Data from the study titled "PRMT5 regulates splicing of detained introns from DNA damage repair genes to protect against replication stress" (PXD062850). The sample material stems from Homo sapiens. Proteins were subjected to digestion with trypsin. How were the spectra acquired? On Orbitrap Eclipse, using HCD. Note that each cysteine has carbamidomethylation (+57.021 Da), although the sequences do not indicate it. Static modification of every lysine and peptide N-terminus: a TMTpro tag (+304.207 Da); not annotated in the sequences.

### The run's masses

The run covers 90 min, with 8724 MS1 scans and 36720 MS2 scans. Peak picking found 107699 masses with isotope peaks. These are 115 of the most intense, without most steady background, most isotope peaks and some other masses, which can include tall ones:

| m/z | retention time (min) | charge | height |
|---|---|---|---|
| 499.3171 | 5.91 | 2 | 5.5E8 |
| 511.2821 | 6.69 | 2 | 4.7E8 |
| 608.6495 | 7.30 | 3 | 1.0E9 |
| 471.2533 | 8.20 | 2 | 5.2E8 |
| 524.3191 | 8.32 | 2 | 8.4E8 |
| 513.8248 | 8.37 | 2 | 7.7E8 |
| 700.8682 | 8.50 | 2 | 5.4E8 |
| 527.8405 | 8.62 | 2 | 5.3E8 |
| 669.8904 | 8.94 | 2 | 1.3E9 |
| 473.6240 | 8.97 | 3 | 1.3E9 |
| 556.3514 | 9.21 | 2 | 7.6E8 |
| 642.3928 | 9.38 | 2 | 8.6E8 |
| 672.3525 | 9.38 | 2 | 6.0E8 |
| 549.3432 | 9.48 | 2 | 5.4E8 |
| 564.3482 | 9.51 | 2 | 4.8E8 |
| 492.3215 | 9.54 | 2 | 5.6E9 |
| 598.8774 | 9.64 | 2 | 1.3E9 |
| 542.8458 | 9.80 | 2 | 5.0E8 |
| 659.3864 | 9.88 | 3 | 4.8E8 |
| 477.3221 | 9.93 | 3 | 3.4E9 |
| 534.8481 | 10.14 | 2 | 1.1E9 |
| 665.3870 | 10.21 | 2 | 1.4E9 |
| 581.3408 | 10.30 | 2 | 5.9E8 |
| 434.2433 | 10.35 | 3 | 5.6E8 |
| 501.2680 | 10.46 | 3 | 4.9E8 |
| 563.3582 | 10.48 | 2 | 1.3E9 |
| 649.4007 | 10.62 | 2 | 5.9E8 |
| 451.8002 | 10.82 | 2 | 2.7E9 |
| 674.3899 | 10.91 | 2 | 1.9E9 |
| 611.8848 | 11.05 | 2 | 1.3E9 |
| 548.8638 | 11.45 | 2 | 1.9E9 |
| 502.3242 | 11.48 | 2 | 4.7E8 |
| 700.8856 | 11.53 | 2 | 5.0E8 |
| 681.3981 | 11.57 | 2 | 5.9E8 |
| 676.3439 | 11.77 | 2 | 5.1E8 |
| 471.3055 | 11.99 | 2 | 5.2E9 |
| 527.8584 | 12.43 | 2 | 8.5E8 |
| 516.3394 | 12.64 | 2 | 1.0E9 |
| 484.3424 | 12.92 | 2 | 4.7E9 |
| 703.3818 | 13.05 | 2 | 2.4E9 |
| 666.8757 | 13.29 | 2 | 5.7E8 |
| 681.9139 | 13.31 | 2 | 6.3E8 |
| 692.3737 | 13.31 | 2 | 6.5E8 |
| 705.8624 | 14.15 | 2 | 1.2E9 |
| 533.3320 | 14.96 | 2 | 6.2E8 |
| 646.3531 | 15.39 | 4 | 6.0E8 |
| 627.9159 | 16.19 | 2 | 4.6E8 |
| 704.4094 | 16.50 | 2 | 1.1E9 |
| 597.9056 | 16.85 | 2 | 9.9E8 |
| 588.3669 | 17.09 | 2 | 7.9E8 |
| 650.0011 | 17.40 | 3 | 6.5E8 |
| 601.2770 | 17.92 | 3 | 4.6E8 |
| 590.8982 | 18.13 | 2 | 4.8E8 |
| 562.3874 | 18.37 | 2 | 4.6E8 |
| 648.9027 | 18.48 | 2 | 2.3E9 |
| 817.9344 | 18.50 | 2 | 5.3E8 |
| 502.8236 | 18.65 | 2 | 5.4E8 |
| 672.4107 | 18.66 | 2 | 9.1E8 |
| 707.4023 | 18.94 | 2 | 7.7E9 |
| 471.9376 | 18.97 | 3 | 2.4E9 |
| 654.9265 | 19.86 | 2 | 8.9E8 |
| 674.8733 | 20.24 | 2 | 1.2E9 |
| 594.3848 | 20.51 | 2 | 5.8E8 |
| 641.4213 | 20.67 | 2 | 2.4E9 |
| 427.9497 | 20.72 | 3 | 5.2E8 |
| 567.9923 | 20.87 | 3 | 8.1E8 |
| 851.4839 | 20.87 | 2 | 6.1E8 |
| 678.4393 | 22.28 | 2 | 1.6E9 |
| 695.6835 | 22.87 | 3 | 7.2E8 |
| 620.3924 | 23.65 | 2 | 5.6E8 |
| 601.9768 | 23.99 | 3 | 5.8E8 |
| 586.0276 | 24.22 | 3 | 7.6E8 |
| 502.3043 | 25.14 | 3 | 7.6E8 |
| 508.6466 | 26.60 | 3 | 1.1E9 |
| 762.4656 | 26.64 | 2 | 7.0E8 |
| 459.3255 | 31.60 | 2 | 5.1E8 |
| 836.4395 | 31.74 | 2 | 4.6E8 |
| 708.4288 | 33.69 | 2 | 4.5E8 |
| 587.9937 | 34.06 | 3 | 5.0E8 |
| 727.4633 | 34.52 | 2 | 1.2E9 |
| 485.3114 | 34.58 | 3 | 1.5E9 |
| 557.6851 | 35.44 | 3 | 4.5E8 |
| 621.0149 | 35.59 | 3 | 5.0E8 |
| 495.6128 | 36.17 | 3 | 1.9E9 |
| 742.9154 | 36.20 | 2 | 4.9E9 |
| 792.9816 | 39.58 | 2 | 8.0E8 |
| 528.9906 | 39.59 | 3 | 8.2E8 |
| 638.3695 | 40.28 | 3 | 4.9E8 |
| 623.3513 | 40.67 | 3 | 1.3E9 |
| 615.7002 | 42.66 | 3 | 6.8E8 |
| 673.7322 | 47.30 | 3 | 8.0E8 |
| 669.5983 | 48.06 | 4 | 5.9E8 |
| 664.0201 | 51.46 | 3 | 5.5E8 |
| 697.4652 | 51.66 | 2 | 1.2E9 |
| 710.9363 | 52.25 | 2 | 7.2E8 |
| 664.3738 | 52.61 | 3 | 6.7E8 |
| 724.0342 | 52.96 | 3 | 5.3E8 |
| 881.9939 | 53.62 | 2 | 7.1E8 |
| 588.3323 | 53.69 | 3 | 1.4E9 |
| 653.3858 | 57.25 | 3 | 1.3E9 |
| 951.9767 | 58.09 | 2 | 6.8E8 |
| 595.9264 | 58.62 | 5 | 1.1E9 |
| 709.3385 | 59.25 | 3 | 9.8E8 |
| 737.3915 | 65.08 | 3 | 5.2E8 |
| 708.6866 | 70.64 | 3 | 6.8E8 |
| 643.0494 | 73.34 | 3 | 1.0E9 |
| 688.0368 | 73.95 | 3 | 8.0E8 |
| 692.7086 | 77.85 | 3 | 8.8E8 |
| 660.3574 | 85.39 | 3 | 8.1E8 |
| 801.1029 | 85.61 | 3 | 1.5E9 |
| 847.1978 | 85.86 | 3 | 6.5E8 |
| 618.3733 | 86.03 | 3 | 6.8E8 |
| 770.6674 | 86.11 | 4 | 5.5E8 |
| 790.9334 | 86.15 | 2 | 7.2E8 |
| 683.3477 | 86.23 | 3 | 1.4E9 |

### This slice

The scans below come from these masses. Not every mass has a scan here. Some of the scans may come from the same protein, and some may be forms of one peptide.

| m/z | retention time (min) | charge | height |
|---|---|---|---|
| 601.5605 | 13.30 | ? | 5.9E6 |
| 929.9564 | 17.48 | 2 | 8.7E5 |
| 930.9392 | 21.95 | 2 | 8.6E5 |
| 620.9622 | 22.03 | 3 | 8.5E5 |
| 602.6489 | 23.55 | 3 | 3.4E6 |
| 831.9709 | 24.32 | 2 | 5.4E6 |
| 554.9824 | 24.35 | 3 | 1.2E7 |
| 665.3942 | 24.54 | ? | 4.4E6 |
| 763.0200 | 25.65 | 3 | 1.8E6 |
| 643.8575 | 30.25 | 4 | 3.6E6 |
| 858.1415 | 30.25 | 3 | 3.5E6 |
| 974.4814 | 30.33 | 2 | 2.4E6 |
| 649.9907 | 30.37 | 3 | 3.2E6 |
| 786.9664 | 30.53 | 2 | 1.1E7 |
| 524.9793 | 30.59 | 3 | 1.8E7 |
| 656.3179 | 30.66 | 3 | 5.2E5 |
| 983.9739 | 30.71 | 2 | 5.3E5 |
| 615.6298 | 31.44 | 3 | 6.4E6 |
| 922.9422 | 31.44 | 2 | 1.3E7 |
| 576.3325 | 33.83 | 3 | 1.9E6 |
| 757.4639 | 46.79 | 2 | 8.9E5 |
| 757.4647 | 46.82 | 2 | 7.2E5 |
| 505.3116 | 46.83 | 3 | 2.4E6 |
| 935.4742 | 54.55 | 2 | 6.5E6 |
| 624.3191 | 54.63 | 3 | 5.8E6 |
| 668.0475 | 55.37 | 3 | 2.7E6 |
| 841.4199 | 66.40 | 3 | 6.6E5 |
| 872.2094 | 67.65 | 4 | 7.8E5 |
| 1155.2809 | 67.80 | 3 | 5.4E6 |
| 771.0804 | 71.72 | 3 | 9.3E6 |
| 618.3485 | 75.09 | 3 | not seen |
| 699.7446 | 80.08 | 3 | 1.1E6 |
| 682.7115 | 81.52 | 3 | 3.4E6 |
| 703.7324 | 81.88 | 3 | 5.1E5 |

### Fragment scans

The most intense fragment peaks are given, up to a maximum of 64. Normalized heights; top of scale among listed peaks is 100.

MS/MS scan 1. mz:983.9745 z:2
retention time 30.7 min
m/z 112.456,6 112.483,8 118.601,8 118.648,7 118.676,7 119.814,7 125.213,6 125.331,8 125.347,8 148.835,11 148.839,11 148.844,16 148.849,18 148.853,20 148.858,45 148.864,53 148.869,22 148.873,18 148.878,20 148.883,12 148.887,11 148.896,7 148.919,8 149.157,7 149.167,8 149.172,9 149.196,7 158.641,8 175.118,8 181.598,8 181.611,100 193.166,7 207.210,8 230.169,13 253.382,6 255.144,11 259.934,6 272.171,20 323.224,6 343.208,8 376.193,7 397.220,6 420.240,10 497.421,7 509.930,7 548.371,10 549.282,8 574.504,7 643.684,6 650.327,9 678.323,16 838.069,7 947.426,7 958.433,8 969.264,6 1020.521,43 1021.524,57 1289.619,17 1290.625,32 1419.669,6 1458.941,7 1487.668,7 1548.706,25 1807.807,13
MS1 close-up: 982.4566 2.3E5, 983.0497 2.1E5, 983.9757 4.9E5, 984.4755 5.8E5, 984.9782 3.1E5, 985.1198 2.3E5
Peak annotations: 1020.521 y9 | 272.171 y2 | 1289.619 y12 | 678.323 b3 | 255.144 y2-NH3 | 420.240 b1 | 650.327 a3 | 549.282 b2 | 175.118 y1 | 343.208 y3 | 947.426 b6
Possible identities: {"DEEPGDGLYGWTAPR": "99%"}
From: G patch domain-containing protein 1 (GPATCH1, Q9BRR8)

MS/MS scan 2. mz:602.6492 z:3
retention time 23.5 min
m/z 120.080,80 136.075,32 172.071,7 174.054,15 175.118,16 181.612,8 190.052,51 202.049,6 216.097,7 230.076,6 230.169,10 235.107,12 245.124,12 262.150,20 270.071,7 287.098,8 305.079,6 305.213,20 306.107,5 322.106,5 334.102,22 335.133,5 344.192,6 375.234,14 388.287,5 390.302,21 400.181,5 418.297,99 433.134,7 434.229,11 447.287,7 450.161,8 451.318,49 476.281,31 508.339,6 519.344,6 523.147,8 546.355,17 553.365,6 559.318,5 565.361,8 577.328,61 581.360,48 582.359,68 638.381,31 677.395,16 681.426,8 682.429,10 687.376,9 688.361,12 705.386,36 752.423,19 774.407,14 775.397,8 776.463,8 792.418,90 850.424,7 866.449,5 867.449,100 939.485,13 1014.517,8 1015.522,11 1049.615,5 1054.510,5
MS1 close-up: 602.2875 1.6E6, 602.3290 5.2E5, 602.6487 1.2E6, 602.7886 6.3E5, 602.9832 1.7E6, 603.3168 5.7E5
Peak annotations: 867.449 b5 | 418.297 b1 | 792.418 y7 | 120.080 imm. F | 577.328 y5 | 581.360 b2 | 705.386 y6 | 136.075 imm. Y | 638.381 b3 | 476.281 y4 | 390.302 a1 | 305.213 whole tag | 262.150 y2 | 752.423 b4 | 175.118 y1 | 375.234 y3 | 774.407 y7-H2O | 939.485 y8 | 245.124 y2-NH3 | 688.361 y6-NH3 | 235.107 internal-FS | 687.376 y6-H2O | 287.098 internal-GND | 775.397 y7-NH3 | 450.161 internal-YGND | 1014.517 b6 | 216.097 internal-SQ | 850.424 b5-NH3 | 172.071 internal-GN | 553.365 a2 | 344.192 y6-H2O(2+) | 230.076 internal-ND | 559.318 y5-H2O | 1054.510 y9 | 335.133 internal-YGN
Possible identities: {"LYGNDFSQTTISR": "99%"}
From: POU domain, class 2, transcription factor 1 (POU2F1, P14859) (or a close relative)

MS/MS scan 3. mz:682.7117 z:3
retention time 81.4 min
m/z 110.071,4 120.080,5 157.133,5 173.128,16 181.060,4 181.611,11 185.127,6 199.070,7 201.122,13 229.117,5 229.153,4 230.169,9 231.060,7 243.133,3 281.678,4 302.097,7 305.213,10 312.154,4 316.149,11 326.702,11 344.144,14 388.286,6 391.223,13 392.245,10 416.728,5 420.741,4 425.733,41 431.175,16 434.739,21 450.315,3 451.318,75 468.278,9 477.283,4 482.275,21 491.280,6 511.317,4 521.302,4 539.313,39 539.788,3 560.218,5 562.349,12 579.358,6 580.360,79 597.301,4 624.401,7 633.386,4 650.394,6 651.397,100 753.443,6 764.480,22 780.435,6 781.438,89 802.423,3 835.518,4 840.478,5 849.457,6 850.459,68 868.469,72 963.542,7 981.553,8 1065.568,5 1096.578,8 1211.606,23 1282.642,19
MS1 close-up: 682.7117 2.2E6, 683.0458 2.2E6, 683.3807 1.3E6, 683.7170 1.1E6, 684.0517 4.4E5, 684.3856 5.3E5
Peak annotations: 651.397 y3 | 781.438 b4 | 580.360 y2 | 451.318 y1 | 868.469 b5 | 850.459 b5-H2O | 539.313 b2 | 1211.606 b8 | 764.480 y4 | 1282.642 b9 | 173.128 internal-SI-CO | 431.175 internal-SIDD | 344.144 internal-IDD | 201.122 internal-SI | 562.349 y2-H2O | 316.149 internal-SID | 392.245 b1 | 305.213 whole tag | 981.553 b6 | 1096.578 b7 | 963.542 b6-H2O | 231.060 internal-DD | 624.401 a3 | 302.097 internal-DDA | 185.127 internal-AL | 753.443 a4 | 157.133 internal-AL-CO | 840.478 a5 | 1065.568 y7 | 229.117 internal-ID | 120.080 imm. F | 633.386 y3-H2O | 835.518 y5 | 511.317 a2 | 281.678 y2-H2O(2+) | 521.302 b2-H2O | 243.133 internal-LE
Possible identities: {"SFLESIDDALAEK": "99%"}
From: TGF-beta-activated kinase 1 and MAP3K7-binding protein 1 (TAB1, Q15750)

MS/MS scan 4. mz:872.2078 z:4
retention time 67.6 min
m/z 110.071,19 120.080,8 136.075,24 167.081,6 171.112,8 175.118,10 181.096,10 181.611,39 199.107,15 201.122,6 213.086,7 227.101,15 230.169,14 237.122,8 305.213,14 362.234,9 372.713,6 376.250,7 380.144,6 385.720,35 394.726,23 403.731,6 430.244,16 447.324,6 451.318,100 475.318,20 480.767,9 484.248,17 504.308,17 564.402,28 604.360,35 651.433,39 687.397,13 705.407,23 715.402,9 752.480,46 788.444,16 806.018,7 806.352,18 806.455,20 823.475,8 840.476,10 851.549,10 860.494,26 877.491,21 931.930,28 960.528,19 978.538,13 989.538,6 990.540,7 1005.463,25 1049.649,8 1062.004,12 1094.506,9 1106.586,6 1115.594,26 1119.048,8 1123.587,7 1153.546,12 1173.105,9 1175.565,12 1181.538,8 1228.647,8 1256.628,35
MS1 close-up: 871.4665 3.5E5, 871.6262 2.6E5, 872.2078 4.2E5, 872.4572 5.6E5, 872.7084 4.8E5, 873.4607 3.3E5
Peak annotations: 451.318 y1 | 752.480 y4 | 651.433 y3 | 1256.628 b9 | 604.360 b3 | 564.402 y2 | 1115.594 y17(2+) | 136.075 imm. Y | 705.407 b4 | 877.491 b6 | 806.455 b5 | 475.318 b2 | 960.528 b7-H2O | 788.444 b5-H2O | 227.101 internal-PE | 199.107 internal-PT | 305.213 whole tag | 978.538 b7 | 687.397 b4-H2O | 181.096 internal-PT-H2O | 851.549 y5 | 1173.105 y18(2+) | 362.234 b1 | 1049.649 y7 | 120.080 imm. F | 171.112 internal-PT-CO | 1123.587 b8-H2O | 213.086 internal-DP | 1106.586 y17-H2O(2+) | 201.122 internal-TV | 380.144 internal-TYD | 447.324 a2
Possible identities: {"GLETTATYDPETQEFILNSPTVTSIK, carrying a sodium ion in place of a proton (+21.982 Da) at an undetermined site": "90%"}
From: Peroxisomal acyl-coenzyme A oxidase 1 (ACOX1, Q15067)

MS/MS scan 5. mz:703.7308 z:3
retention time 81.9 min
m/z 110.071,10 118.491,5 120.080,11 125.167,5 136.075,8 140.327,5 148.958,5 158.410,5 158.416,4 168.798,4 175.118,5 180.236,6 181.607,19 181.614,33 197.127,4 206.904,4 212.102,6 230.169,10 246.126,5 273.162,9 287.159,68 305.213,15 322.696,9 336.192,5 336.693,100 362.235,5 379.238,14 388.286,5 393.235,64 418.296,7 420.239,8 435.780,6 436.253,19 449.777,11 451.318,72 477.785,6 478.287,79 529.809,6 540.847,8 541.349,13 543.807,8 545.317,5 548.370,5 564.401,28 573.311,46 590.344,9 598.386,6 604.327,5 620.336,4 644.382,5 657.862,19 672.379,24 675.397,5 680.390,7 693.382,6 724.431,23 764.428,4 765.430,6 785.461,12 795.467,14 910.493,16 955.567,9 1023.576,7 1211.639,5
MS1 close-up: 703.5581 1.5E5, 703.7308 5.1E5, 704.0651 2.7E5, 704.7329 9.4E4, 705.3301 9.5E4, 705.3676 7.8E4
Peak annotations: 336.693 b3(2+) | 478.287 b6(2+) | 451.318 y1 | 287.159 b2(2+) | 393.235 b4(2+) | 573.311 b2 | 564.401 y2 | 672.379 b3 | 724.431 y3 | 657.862 b9(2+) | 436.253 b1 | 910.493 y5 | 305.213 whole tag | 795.467 y4 | 785.461 b4 | 449.777 b5(2+) | 110.071 imm. H | 955.567 b6 | 543.807 b7(2+) | 1023.576 y6 | 693.382 b10(2+) | 545.317 a2 | 1211.639 y8 | 644.382 a3
Possible identities: {"MHVLLGMLDACIK": "99%"}
From: Tyrosine-protein kinase BAZ1B (BAZ1B, Q9UIG0)

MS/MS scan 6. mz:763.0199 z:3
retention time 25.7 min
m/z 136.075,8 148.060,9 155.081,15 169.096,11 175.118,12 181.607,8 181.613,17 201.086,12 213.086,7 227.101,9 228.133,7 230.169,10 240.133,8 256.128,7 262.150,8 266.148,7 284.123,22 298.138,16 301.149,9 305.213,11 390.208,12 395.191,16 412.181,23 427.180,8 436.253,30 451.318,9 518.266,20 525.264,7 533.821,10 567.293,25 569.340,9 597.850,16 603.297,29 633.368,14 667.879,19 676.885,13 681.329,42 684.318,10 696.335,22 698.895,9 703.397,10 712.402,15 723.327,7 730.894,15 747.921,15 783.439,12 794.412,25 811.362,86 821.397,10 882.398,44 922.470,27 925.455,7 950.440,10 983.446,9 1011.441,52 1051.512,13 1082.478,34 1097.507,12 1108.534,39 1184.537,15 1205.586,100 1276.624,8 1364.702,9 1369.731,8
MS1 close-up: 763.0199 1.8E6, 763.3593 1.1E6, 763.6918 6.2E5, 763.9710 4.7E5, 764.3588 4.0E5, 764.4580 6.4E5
Peak annotations: 1205.586 y10 | 811.362 b4 | 1011.441 b6 | 882.398 b5 | 681.329 y5 | 1108.534 y9 | 1082.478 b7 | 436.253 b1 | 603.297 y10(2+) | 922.470 y7 | 567.293 b2 | 794.412 y6 | 412.181 internal-PGEQ | 696.335 b3 | 284.123 internal-PGE | 518.266 y4 | 298.138 internal-EAP | 155.081 internal-PG | 1051.512 y8 | 175.118 y1 | 390.208 y3 | 201.086 internal-AE | 169.096 internal-AP | 305.213 whole tag | 983.446 a6 | 262.150 y2 | 1276.624 y11 | 136.075 imm. Y | 525.264 internal-PGEQL
Possible identities: {"MMEDAEAPGEQLYQQSR": "90%"}
From: UPF0449 protein C19orf25 (C19orf25, Q9UFG5)

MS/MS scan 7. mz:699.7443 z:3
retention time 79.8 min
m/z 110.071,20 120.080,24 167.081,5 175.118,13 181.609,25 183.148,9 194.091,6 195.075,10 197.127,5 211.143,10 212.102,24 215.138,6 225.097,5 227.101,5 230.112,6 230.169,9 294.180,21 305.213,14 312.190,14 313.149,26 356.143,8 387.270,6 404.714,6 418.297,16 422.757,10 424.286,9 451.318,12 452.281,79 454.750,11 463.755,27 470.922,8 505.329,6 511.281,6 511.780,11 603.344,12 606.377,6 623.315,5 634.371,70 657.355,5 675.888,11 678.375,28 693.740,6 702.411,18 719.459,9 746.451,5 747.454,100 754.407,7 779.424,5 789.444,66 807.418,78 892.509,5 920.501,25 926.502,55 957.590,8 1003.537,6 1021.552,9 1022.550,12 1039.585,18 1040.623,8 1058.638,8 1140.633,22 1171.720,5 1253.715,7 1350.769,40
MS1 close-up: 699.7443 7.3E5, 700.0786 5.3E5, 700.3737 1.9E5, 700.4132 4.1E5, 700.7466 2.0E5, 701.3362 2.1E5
Peak annotations: 747.454 b4 | 634.371 b3 | 789.444 y7 | 926.502 y8 | 1350.769 y12 | 463.755 y8(2+) | 1140.633 y10 | 294.180 internal-PLT-H2O | 110.071 imm. H | 702.411 y6 | 1039.585 y9 | 418.297 b1 | 312.190 internal-PLT | 305.213 whole tag | 175.118 y1 | 603.344 y5 | 1022.550 y9-NH3 | 454.750 y8-H2O(2+) | 675.888 y12(2+) | 511.780 y9-NH3(2+) | 211.143 internal-IP | 183.148 internal-IP-CO | 719.459 a4 | 1040.623 b7-H2O | 1058.638 b7 | 957.590 b6 | 1253.715 y11 | 606.377 a3 | 387.270 y3 | 505.329 b2 | 215.138 internal-LT | 693.740 p-H2O(3+) | 197.127 internal-LT-H2O | 225.097 internal-HS | 1171.720 b8
Possible identities: {"LSEIPLTLHSVSELVR": "99%"}
From: Tyrosine-protein kinase BAZ1B (BAZ1B, Q9UIG0)

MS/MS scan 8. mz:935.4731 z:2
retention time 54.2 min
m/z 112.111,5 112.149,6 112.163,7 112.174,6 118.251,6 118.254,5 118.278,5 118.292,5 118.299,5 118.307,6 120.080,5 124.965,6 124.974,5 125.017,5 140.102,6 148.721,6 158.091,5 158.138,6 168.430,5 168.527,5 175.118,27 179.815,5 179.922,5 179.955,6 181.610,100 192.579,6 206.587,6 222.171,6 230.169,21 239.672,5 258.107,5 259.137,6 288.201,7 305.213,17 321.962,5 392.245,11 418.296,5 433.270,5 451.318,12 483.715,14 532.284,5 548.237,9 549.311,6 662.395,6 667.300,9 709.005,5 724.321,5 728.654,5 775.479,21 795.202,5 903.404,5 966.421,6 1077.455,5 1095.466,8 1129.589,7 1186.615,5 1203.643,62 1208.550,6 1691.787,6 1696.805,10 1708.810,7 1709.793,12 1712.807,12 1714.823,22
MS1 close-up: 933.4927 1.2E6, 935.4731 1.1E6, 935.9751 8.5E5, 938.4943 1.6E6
Peak annotations: 1203.643 y10 | 175.118 y1 | 775.479 y6 | 305.213 whole tag | 392.245 b1 | 667.300 b3 | 1095.466 b7 | 1129.589 y9-NH3 | 288.201 y2 | 966.421 b6 | 1208.550 b8 | 662.395 y5 | 549.311 y4 | 158.091 y1-NH3 | 532.284 y4-NH3 | 120.080 imm. F | 724.321 b4 | 1077.455 b7-H2O | 1186.615 y10-NH3
Possible identities: {"SCDGNQELLNFLR": "99%"}
From: Tyrosine-protein kinase BAZ1B (BAZ1B, Q9UIG0)

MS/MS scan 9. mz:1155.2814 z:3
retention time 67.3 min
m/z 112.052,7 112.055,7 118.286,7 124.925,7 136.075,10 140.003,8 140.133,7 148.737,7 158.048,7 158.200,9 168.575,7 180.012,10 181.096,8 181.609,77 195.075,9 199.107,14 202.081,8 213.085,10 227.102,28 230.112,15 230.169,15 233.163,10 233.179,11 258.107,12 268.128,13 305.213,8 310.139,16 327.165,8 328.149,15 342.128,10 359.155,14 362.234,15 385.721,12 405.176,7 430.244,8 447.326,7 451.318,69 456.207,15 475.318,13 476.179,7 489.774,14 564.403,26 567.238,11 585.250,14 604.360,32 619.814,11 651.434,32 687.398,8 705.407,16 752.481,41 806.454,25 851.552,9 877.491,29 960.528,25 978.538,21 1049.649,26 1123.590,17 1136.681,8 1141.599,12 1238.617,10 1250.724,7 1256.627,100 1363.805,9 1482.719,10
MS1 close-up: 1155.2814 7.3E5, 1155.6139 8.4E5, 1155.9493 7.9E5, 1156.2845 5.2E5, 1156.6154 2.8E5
Against scan 4, this peptide measures about 21.98 Da lighter. Recurring here: scan 4's b7, b9, y1, y2, y3, y4, y5 and y7.
Peak annotations: 1256.627 b9 | 451.318 y1 | 752.481 y4 | 604.360 b3 | 651.434 y3 | 877.491 b6 | 227.102 internal-PE | 1049.649 y7 | 564.403 y2 | 806.454 b5 | 960.528 b7-H2O | 978.538 b7 | 1123.590 b8-H2O | 310.139 internal-PET-H2O | 705.407 b4 | 362.234 b1 | 230.112 internal-TQ | 328.149 internal-PET | 456.207 internal-PETQ | 359.155 internal-ETQ | 199.107 internal-PT | 585.250 internal-PETQE | 475.318 b2 | 1141.599 b8 | 258.107 internal-QE | 136.075 imm. Y | 213.085 internal-DP | 342.128 internal-DPE | 1238.617 b9-H2O | 1482.719 b11 | 851.552 y5 | 1363.805 y10 | 181.096 internal-PT-H2O | 1136.681 y8 | 687.398 b4-H2O | 202.081 internal-NS | 305.213 whole tag | 1250.724 y9 | 405.176 internal-QEF | 447.326 a2
Possible identities: {"GLETTATYDPETQEFILNSPTVTSIK": "99%"}
From: Peroxisomal acyl-coenzyme A oxidase 1 (ACOX1, Q15067)

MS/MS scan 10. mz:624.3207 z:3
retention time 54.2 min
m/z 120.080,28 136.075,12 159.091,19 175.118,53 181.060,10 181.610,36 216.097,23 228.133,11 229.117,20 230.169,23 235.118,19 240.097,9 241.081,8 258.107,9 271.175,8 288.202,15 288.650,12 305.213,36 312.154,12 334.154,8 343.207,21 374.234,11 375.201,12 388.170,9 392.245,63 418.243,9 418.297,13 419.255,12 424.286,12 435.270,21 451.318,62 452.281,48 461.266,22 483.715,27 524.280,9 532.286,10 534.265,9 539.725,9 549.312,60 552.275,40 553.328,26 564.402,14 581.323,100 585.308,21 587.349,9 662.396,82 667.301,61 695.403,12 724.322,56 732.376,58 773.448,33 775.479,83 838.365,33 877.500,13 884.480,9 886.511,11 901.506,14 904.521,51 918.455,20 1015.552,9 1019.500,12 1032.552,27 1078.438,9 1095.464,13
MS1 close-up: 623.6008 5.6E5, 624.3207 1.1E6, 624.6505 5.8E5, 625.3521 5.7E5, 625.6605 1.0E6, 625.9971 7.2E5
Peak annotations: 775.479 y6 | 662.396 y5 | 392.245 b1 | 667.301 b3 | 549.312 y4 | 724.322 b4 | 175.118 y1 | 904.521 y7 | 552.275 b2 | 305.213 whole tag | 838.365 b5 | 120.080 imm. F | 435.270 y3 | 288.202 y2 | 1095.464 b7 | 375.201 internal-LNF | 228.133 internal-LN | 886.511 y7-H2O | 532.286 y4-NH3 | 1015.552 y8-NH3 | 534.265 b2-H2O | 258.107 internal-QE | 240.097 internal-QE-H2O | 1078.438 b7-NH3 | 524.280 a2 | 418.243 y3-NH3 | 271.175 y2-NH3
Possible identities: {"SCDGNQELLNFLR at M+1": "99%"}
From: Tyrosine-protein kinase BAZ1B (BAZ1B, Q9UIG0)

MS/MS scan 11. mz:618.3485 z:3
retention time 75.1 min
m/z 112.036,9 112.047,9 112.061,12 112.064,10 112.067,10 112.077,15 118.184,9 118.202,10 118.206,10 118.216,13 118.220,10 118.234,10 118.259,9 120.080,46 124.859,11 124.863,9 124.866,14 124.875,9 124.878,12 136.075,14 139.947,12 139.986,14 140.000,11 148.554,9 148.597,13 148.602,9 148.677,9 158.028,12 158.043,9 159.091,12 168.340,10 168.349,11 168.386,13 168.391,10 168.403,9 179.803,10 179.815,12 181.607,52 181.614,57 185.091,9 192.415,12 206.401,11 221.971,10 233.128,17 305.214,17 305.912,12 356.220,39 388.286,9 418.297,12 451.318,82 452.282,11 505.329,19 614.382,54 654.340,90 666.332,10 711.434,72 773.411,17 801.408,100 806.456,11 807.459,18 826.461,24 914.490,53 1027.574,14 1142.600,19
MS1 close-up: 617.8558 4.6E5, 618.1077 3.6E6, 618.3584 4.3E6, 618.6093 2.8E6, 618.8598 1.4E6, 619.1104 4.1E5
Peak annotations: 801.408 b4 | 654.340 b3 | 451.318 y1 | 711.434 y3 | 614.382 y2 | 914.490 b5 | 120.080 imm. F | 356.220 y3(2+) | 826.461 y4 | 1142.600 b7 | 305.214 whole tag | 773.411 a4 | 136.075 imm. Y | 1027.574 b6 | 452.282 b1
Possible identities: {"FSDFLLDPYK": "99%"}
From: Tyrosine-protein kinase BAZ1B (BAZ1B, Q9UIG0)

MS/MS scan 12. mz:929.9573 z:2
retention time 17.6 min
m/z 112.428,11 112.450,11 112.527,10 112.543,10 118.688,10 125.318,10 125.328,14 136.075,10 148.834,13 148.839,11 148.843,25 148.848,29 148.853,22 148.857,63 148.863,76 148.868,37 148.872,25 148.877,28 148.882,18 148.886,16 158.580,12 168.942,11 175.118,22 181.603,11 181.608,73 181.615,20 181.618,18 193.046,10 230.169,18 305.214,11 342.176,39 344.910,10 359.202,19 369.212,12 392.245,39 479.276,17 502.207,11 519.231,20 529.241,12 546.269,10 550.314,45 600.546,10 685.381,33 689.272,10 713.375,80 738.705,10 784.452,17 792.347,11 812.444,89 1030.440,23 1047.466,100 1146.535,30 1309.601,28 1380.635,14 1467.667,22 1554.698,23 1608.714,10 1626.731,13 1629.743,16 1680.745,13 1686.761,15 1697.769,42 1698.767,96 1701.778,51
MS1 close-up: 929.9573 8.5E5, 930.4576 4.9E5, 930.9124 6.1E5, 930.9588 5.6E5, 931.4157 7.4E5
Peak annotations: 1047.466 y9 | 812.444 b5 | 713.375 b4 | 550.314 b3 | 342.176 y3-NH3 | 392.245 b1 | 685.381 a4 | 1146.535 y10 | 1309.601 y11 | 1030.440 y9-NH3 | 1467.667 y13 | 175.118 y1 | 519.231 y4 | 359.202 y3 | 479.276 b2 | 784.452 a5 | 1380.635 y12 | 529.241 internal-PSALC | 369.212 internal-PSAL | 305.214 whole tag | 502.207 y4-NH3 | 792.347 y6 | 136.075 imm. Y | 689.272 internal-PSALCC
Possible identities: {"SSAYVPSALCCPSR": "99%"}
From: N-acetylglucosamine-6-sulfatase (GNS, P15586)

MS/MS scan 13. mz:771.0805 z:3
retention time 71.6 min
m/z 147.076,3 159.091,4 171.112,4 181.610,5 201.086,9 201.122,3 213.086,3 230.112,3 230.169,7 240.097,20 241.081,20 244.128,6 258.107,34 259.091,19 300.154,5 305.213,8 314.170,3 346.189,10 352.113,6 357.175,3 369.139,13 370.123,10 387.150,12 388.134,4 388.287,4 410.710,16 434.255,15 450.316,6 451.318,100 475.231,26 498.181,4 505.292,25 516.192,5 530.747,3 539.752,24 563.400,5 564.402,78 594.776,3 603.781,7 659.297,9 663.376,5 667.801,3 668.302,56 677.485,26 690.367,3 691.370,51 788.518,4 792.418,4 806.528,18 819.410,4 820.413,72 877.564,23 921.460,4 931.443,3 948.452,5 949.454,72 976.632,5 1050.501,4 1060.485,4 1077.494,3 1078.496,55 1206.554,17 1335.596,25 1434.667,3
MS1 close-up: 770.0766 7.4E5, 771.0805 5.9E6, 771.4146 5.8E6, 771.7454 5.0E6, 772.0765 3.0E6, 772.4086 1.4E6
Peak annotations: 451.318 y1 | 564.402 y2 | 820.413 b4 | 949.454 b5 | 1078.496 b6 | 691.370 b3 | 258.107 internal-EQ | 677.485 y3 | 505.292 b2 | 1335.596 b8 | 877.564 y5 | 241.081 internal-EE-H2O | 240.097 internal-EQ-H2O | 259.091 internal-EE | 806.528 y4 | 1206.554 b7 | 434.255 b1 | 369.139 internal-EEQ-H2O | 387.150 internal-EEQ | 370.123 internal-EEE-H2O | 201.086 internal-AE | 305.213 whole tag | 516.192 internal-EEEQ | 663.376 a3 | 300.154 internal-EVA | 976.632 y6 | 921.460 a5 | 1060.485 b6-H2O | 171.112 internal-VA | 788.518 y4-H2O | 159.091 imm. W | 388.134 internal-EEE | 1050.501 a6 | 792.418 a4 | 230.112 internal-EQ-CO | 1434.667 b9 | 357.175 internal-QEV | 931.443 b5-H2O | 314.170 internal-AEL
Possible identities: {"EAWEEEQEVAELLK": "99%"}
From: Tyrosine-protein kinase BAZ1B (BAZ1B, Q9UIG0)

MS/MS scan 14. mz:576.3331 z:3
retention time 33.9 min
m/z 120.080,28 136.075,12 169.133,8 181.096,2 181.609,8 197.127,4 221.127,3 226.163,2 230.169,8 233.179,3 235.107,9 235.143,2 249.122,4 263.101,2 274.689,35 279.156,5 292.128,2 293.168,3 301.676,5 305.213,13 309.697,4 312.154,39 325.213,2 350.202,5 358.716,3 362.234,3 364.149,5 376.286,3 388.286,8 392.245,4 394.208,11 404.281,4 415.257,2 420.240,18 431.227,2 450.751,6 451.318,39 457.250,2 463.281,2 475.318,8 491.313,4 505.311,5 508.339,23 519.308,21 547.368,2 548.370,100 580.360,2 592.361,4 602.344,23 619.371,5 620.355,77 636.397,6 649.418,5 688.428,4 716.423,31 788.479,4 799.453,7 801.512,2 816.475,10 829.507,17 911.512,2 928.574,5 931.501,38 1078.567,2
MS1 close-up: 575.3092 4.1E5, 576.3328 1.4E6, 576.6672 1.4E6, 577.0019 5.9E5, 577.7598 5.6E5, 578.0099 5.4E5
Peak annotations: 548.370 y2 | 620.355 b3 | 312.154 internal-PVD | 451.318 y1 | 931.501 b6 | 274.689 y2(2+) | 120.080 imm. F | 602.344 b3-H2O | 519.308 b2 | 420.240 b1 | 305.213 whole tag | 816.475 b5 | 235.107 internal-DF-CO | 169.133 internal-PV-CO | 364.149 internal-DFT | 649.418 y3 | 491.313 a2 | 197.127 internal-PV | 592.361 a3 | 249.122 internal-FT | 392.245 a1 | 788.479 a5 | 221.127 internal-FT-CO | 263.101 internal-DF | 226.163 y1(2+) | 325.213 y3(2+) | 1078.567 b7 | 911.512 y5
Possible identities: {"DVTPVDFTPK": "99%"}
From: G patch domain-containing protein 1 (GPATCH1, Q9BRR8)

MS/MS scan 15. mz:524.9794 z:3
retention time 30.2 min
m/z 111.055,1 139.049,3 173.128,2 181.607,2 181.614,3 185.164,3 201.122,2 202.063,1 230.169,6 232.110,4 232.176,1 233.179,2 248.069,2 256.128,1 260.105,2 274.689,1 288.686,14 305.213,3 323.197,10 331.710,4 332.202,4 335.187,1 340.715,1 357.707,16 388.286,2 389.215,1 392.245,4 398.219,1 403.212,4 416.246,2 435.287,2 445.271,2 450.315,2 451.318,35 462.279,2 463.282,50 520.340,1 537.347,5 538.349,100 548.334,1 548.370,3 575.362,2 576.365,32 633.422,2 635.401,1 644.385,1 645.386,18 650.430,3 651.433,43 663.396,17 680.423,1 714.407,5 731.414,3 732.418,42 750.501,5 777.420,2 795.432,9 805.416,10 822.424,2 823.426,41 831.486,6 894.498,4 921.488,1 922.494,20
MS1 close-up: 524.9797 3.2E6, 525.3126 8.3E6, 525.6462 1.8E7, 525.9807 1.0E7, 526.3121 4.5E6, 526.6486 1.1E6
Peak annotations: 538.349 y2 | 463.282 b2 | 651.433 y3 | 823.426 b5 | 451.318 y1 | 576.365 b3 | 922.494 b6 | 645.386 b4-H2O | 663.396 b4 | 805.416 b5-H2O | 795.432 a5 | 750.501 y4 | 392.245 b1 | 894.498 a6 | 232.110 internal-CV-CO | 305.213 whole tag | 548.370 a3 | 201.122 internal-LS | 248.069 internal-SC | 435.287 a2 | 633.422 y3-H2O | 173.128 internal-LS-CO | 445.271 b2-H2O | 260.105 internal-CV | 520.340 y2-H2O | 635.401 a4
Possible identities: {"SALSCVISK": "99%"}
From: Tyrosine-protein kinase BAZ1B (BAZ1B, Q9UIG0)

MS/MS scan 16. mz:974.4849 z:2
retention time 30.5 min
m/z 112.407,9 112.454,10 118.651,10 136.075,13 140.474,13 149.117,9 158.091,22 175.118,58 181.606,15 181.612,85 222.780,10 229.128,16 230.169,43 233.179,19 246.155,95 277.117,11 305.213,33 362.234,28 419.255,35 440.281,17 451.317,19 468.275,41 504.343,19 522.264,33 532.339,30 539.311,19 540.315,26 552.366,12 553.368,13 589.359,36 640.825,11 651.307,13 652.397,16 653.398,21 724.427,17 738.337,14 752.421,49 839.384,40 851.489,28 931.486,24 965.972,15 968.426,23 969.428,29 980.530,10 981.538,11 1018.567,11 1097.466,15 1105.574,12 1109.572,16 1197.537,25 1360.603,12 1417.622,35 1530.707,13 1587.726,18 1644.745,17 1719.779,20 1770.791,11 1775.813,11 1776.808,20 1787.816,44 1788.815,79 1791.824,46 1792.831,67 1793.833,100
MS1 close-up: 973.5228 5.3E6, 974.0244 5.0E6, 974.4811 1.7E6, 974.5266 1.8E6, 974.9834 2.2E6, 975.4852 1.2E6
Peak annotations: 246.155 y2 | 175.118 y1 | 752.421 b5 | 839.384 y7 | 589.359 b4 | 419.255 b2 | 522.264 y4 | 305.213 whole tag | 532.339 b3 | 362.234 b1 | 851.489 b6 | 968.426 y8 | 158.091 y1-NH3 | 504.343 a3 | 724.427 a5 | 229.128 y2-NH3 | 1109.572 b8 | 1097.466 y9 | 965.972 p-NH3(2+) | 738.337 y6 | 136.075 imm. Y | 651.307 y5 | 981.538 b7+i | 980.530 b7
Possible identities: {"GGLGYVEETSEFEAR": "99%"}
From: Tyrosine-protein kinase BAZ1B (BAZ1B, Q9UIG0)

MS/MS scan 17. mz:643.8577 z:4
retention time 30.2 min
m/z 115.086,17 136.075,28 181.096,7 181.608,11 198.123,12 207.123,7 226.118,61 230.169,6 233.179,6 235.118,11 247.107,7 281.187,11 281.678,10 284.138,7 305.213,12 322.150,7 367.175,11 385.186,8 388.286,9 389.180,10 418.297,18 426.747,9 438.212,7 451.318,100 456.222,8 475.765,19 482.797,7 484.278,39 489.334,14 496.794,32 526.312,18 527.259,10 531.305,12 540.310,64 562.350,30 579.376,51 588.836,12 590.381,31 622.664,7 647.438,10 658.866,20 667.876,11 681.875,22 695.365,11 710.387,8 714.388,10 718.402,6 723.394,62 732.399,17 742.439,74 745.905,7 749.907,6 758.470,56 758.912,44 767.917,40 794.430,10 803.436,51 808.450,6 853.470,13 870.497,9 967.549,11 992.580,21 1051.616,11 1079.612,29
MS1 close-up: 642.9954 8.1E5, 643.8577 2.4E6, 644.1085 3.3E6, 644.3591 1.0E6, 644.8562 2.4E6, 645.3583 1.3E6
Peak annotations: 451.318 y1 | 742.439 y3 | 540.310 b8(2+) | 723.394 b11-H2O(2+) | 226.118 internal-PQ | 758.470 b5 | 803.436 b13(2+) | 579.376 y2 | 758.912 b12-H2O(2+) | 767.917 b12(2+) | 484.278 y5(2+) | 496.794 b7(2+) | 590.381 b3 | 562.350 y2-NH3 | 1079.612 b8 | 136.075 imm. Y | 681.875 b10(2+) | 992.580 b7 | 475.765 y5-NH3(2+) | 418.297 b1 | 732.399 b11(2+) | 489.334 b2 | 853.470 y4-NH3 | 531.305 b8-H2O(2+) | 305.213 whole tag | 198.123 internal-PQ-CO | 588.836 b9(2+) | 235.118 internal-PH | 1051.616 a8 | 967.549 y5 | 367.175 internal-PWT-H2O | 695.365 y16(3+) | 389.180 internal-PQY | 794.430 b13-H2O(2+) | 281.678 y2-NH3(2+) | 527.259 internal-PWTAA | 870.497 y4 | 385.186 internal-PWT | 456.222 internal-PWTA | 322.150 internal-PHS | 284.138 internal-PW | 207.123 internal-PH-CO
Possible identities: {"IATPAPHSPWTAAPQYQK": "99%"}
From: N-acetylglucosamine-6-sulfatase (GNS, P15586)

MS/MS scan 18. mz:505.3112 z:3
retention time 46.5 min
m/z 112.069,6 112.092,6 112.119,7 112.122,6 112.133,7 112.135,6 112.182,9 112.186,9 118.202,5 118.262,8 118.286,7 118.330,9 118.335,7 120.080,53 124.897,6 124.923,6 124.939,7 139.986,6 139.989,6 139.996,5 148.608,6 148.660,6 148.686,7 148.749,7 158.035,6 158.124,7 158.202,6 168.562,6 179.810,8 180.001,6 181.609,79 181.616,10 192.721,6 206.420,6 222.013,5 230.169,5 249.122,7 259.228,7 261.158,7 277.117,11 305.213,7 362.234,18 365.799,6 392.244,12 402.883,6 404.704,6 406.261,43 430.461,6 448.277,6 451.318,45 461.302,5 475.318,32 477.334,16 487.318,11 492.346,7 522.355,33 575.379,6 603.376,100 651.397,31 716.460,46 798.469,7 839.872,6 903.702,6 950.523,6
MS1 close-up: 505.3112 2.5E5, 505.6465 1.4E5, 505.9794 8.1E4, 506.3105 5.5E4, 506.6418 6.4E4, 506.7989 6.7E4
Peak annotations: 603.376 b3 | 120.080 imm. F | 716.460 b4 | 451.318 y1 | 522.355 y2 | 475.318 b2 | 651.397 y3 | 362.234 b1 | 277.117 internal-FE | 798.469 y4 | 261.158 internal-LF | 249.122 internal-FE-CO | 305.213 whole tag | 575.379 a3
Possible identities: {"GLQLFEAK": "99%"}
From: Pleckstrin homology-like domain family A member 3 (PHLDA3, Q9Y5J5)

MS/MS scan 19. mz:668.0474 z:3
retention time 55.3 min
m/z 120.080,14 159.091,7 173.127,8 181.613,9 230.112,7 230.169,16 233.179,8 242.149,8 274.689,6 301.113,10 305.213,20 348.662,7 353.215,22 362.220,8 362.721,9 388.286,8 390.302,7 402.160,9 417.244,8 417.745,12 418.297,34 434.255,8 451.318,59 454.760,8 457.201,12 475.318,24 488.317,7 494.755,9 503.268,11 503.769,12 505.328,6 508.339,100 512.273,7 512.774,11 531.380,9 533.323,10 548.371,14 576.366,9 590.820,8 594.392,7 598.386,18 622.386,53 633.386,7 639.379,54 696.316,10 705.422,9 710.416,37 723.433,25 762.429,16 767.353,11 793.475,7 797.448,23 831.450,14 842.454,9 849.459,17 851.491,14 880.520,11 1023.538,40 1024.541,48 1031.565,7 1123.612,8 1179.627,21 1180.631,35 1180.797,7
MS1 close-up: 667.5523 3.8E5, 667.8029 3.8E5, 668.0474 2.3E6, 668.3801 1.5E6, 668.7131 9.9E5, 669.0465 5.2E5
Peak annotations: 508.339 y2 | 451.318 y1 | 639.379 y3 | 622.386 b3 | 1024.541 b7+i | 1023.538 b7 | 710.416 y4 | 418.297 b1 | 723.433 b4 | 475.318 b2 | 1179.627 b9 | 305.213 whole tag | 120.080 imm. F | 851.491 b5 | 880.520 y6 | 301.113 internal-QGD | 402.160 internal-TQGD | 705.422 b4-H2O | 242.149 internal-GLA | 230.112 internal-TQ | 390.302 a1 | 594.392 a3
Possible identities: {"LGFTQGDVGLAMGK": "99%"}
From: POU domain, class 2, transcription factor 1 (POU2F1, P14859) (or a close relative)

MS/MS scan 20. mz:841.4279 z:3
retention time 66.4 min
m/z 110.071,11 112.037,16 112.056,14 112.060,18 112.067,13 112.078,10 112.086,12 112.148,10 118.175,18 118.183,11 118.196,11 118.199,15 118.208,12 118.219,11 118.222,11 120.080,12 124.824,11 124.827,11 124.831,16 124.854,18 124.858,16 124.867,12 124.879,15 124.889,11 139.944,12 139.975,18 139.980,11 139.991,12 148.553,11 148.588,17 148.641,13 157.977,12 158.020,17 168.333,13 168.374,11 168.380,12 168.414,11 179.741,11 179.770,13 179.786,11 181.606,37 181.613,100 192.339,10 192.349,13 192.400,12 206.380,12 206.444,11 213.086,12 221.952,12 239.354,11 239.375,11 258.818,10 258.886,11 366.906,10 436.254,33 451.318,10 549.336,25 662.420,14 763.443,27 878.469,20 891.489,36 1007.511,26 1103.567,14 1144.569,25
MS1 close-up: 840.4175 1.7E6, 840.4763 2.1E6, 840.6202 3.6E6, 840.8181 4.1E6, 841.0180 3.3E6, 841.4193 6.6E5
Peak annotations: 891.489 b5 | 436.254 b1 | 763.443 y6 | 1007.511 y8 | 549.336 b2 | 1144.569 y9 | 878.469 y7 | 662.420 b3 | 1103.567 b7 | 120.080 imm. F | 112.086 imm. R-NH3 | 110.071 imm. H
Possible identities: {"MILNDPDFQHEDLNFLTR": "99%"}
From: Peroxisomal acyl-coenzyme A oxidase 1 (ACOX1, Q15067)

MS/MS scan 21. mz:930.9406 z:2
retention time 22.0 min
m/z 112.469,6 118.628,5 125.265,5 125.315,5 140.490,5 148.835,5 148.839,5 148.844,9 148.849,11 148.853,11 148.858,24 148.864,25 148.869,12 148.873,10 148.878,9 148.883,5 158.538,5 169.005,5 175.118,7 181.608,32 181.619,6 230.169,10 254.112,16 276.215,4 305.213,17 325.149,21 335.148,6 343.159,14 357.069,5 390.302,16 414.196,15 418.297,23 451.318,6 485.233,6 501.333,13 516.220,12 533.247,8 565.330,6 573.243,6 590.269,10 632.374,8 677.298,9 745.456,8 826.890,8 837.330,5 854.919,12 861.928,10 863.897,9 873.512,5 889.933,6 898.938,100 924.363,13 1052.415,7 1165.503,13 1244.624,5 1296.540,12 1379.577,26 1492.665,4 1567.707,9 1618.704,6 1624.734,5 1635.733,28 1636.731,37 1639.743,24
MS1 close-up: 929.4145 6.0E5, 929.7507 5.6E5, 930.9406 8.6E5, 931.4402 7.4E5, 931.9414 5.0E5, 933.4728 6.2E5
Peak annotations: 898.938 p-CH4SO(2+) | 1379.577 y12-CH4SO | 418.297 b1 | 305.213 whole tag | 390.302 a1 | 1165.503 y10 | 924.363 y8 | 501.333 b2-CH4SO | 1296.540 y11 | 516.220 y4-NH3 | 590.269 y5 | 677.298 y6 | 632.374 b3-CH4SO | 745.456 b4-CH4SO | 533.247 y4 | 1052.415 y9 | 175.118 y1 | 573.243 y5-NH3 | 565.330 b2 | 335.148 y2 | 837.330 y7 | 873.512 b5-CH4SO
Possible identities: {"LM(ox)MLQSCSGPTCR": "98%"}
From: N-acetylglucosamine-6-sulfatase (GNS, P15586)

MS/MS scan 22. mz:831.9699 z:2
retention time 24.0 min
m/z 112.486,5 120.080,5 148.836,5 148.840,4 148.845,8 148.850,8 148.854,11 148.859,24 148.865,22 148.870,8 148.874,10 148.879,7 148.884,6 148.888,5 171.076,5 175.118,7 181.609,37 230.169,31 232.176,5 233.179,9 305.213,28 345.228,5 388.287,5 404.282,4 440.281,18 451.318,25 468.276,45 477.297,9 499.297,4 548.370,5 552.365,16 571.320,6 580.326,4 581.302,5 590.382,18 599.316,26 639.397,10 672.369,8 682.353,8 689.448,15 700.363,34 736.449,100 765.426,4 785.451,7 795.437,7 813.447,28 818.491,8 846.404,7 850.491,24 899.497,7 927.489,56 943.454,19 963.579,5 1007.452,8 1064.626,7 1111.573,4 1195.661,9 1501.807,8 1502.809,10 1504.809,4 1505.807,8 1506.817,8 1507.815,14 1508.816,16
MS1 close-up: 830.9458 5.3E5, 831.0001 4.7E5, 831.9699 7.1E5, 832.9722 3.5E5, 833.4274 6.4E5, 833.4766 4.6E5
Peak annotations: 736.449 y4 | 927.489 b5 | 468.276 b1 | 700.363 b3 | 305.213 whole tag | 813.447 b4 | 599.316 b2 | 451.318 y1 | 850.491 y5 | 440.281 a1 | 552.365 y2 | 639.397 y3 | 1195.661 y8 | 672.369 a3 | 682.353 b3-H2O | 785.451 a4 | 795.437 b4-H2O | 1064.626 y7 | 899.497 a5 | 571.320 a2 | 963.579 y6 | 581.302 b2-H2O | 1111.573 b7
Possible identities: {"YMTLNPSTK": "99%"}
From: Tyrosine-protein kinase BAZ1B (BAZ1B, Q9UIG0)

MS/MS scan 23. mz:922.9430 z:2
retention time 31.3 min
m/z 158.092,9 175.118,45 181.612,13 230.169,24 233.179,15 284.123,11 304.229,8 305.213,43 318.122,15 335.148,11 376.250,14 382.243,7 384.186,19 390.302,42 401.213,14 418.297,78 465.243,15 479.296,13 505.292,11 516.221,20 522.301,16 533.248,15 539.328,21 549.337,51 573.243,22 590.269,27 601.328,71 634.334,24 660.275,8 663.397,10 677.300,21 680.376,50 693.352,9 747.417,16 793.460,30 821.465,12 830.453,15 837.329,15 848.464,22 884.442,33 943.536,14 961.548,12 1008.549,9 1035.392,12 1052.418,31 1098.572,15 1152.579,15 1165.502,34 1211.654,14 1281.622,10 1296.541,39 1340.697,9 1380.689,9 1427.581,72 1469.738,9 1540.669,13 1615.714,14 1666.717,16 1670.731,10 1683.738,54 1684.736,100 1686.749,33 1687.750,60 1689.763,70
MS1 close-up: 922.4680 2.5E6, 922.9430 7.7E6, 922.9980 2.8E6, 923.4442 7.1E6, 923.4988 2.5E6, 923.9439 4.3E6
Compared with scan 21, this peptide measures about 16.00 Da lighter. Recurring here: scan 21's y2, y4, y5, y6, y7, y9, y10 and y11. Shifted by that mass: that scan's b2 to 549.337.
Peak annotations: 418.297 b1 | 1427.581 y12 | 549.337 b2 | 680.376 b3 | 175.118 y1 | 305.213 whole tag | 390.302 a1 | 1296.541 y11 | 1165.502 y10 | 1052.418 y9 | 793.460 b4 | 590.269 y5 | 573.243 y5-NH3 | 677.300 y6 | 516.221 y4-NH3 | 533.248 y4 | 318.122 y2-NH3 | 837.329 y7 | 1035.392 y9-NH3 | 335.148 y2 | 158.092 y1-NH3 | 1008.549 b6 | 660.275 y6-NH3
Possible identities: {"LMMLQSCSGPTCR": "99%"}
From: N-acetylglucosamine-6-sulfatase (GNS, P15586)
Likely also present: AEEITIPADVTPER, 2+, precursor 923.00. Ions: 401.213 y3 | 505.292 b2 | 601.328 y5 | 634.334 b3 | 747.417 b4 | 848.464 b5 | 884.442 y8 | 961.548 b6 | 1098.572 y10 | 1211.654 y11 | 1340.697 y12 | 1469.738 y13

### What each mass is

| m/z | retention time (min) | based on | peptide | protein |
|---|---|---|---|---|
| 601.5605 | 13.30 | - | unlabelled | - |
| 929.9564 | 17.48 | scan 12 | SSAYVPSALCCPSR | GNS |
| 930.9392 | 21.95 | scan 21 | LM(ox)MLQSCSGPTCR | GNS |
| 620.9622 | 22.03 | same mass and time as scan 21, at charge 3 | LM(ox)MLQSCSGPTCR | GNS |
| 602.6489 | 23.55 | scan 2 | LYGNDFSQTTISR | POU2F1 (or a close relative) |
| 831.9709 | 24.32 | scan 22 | YMTLNPSTK | BAZ1B |
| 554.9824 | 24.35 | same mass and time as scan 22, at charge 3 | YMTLNPSTK | BAZ1B |
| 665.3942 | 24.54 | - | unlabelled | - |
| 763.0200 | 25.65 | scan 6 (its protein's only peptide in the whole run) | MMEDAEAPGEQLYQQSR | C19orf25 (rests on one peptide) |
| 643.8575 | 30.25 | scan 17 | IATPAPHSPWTAAPQYQK | GNS |
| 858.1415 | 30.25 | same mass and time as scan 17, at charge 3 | IATPAPHSPWTAAPQYQK | GNS |
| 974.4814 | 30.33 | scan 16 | GGLGYVEETSEFEAR | BAZ1B |
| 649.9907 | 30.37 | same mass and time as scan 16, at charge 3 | GGLGYVEETSEFEAR | BAZ1B |
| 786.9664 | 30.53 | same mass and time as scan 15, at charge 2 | SALSCVISK | BAZ1B |
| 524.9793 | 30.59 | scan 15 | SALSCVISK | BAZ1B |
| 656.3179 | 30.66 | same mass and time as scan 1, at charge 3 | DEEPGDGLYGWTAPR | GPATCH1 |
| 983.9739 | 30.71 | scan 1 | DEEPGDGLYGWTAPR | GPATCH1 |
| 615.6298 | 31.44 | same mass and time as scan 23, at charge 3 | LMMLQSCSGPTCR | GNS |
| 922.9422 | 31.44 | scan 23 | LMMLQSCSGPTCR | GNS |
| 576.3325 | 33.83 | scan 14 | DVTPVDFTPK | GPATCH1 |
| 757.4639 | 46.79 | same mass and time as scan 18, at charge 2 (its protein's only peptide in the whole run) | GLQLFEAK | PHLDA3 (rests on one peptide) |
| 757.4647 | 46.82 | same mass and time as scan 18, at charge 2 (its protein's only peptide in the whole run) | GLQLFEAK | PHLDA3 (rests on one peptide) |
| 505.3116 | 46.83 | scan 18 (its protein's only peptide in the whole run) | GLQLFEAK | PHLDA3 (rests on one peptide) |
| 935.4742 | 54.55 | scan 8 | SCDGNQELLNFLR | BAZ1B |
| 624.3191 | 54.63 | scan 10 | SCDGNQELLNFLR at M+1 | BAZ1B |
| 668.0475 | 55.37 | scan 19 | LGFTQGDVGLAMGK | POU2F1 (or a close relative) |
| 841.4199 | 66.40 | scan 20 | MILNDPDFQHEDLNFLTR | ACOX1 |
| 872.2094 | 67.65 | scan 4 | GLETTATYDPETQEFILNSPTVTSIK, carrying a sodium ion in place of a proton (+21.982 Da) at an undetermined site | ACOX1 |
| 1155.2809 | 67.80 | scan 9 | GLETTATYDPETQEFILNSPTVTSIK | ACOX1 |
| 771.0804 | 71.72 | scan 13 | EAWEEEQEVAELLK | BAZ1B |
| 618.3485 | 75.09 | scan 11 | FSDFLLDPYK | BAZ1B |
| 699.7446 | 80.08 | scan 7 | LSEIPLTLHSVSELVR | BAZ1B |
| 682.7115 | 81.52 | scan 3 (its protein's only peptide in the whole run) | SFLESIDDALAEK | TAB1 (rests on one peptide) |
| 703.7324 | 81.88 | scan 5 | MHVLLGMLDACIK | BAZ1B |

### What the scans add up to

- Scans 1 and 14: 2 peptides of G patch domain-containing protein 1 (GPATCH1, Q9BRR8). These scans cover residues 221-230 and 313-327 of its 931 residues.
- Scans 2 and 19: 2 peptides of POU domain, class 2, transcription factor 1 (POU2F1, P14859). These scans cover residues 302-328 of its 743 residues. Each could also come from a close relative.
- Scans 4, 9 and 20: 2 peptides of Peroxisomal acyl-coenzyme A oxidase 1 (ACOX1, Q15067). These scans cover residues 39-56 and 149-174 of its 660 residues.
- Scans 5, 7, 8, 10, 11, 13, 15, 16 and 22: 8 peptides of Tyrosine-protein kinase BAZ1B (BAZ1B, Q9UIG0). These scans cover residues 64-77, 288-306, 493-501, 678-693, 1044-1056, 1069-1083 and 1165-1177 of its 1483 residues.
- Scans 12, 17, 21 and 23: 3 peptides of N-acetylglucosamine-6-sulfatase (GNS, P15586). These scans cover residues 82-95, 229-246 and 507-519 of its 552 residues.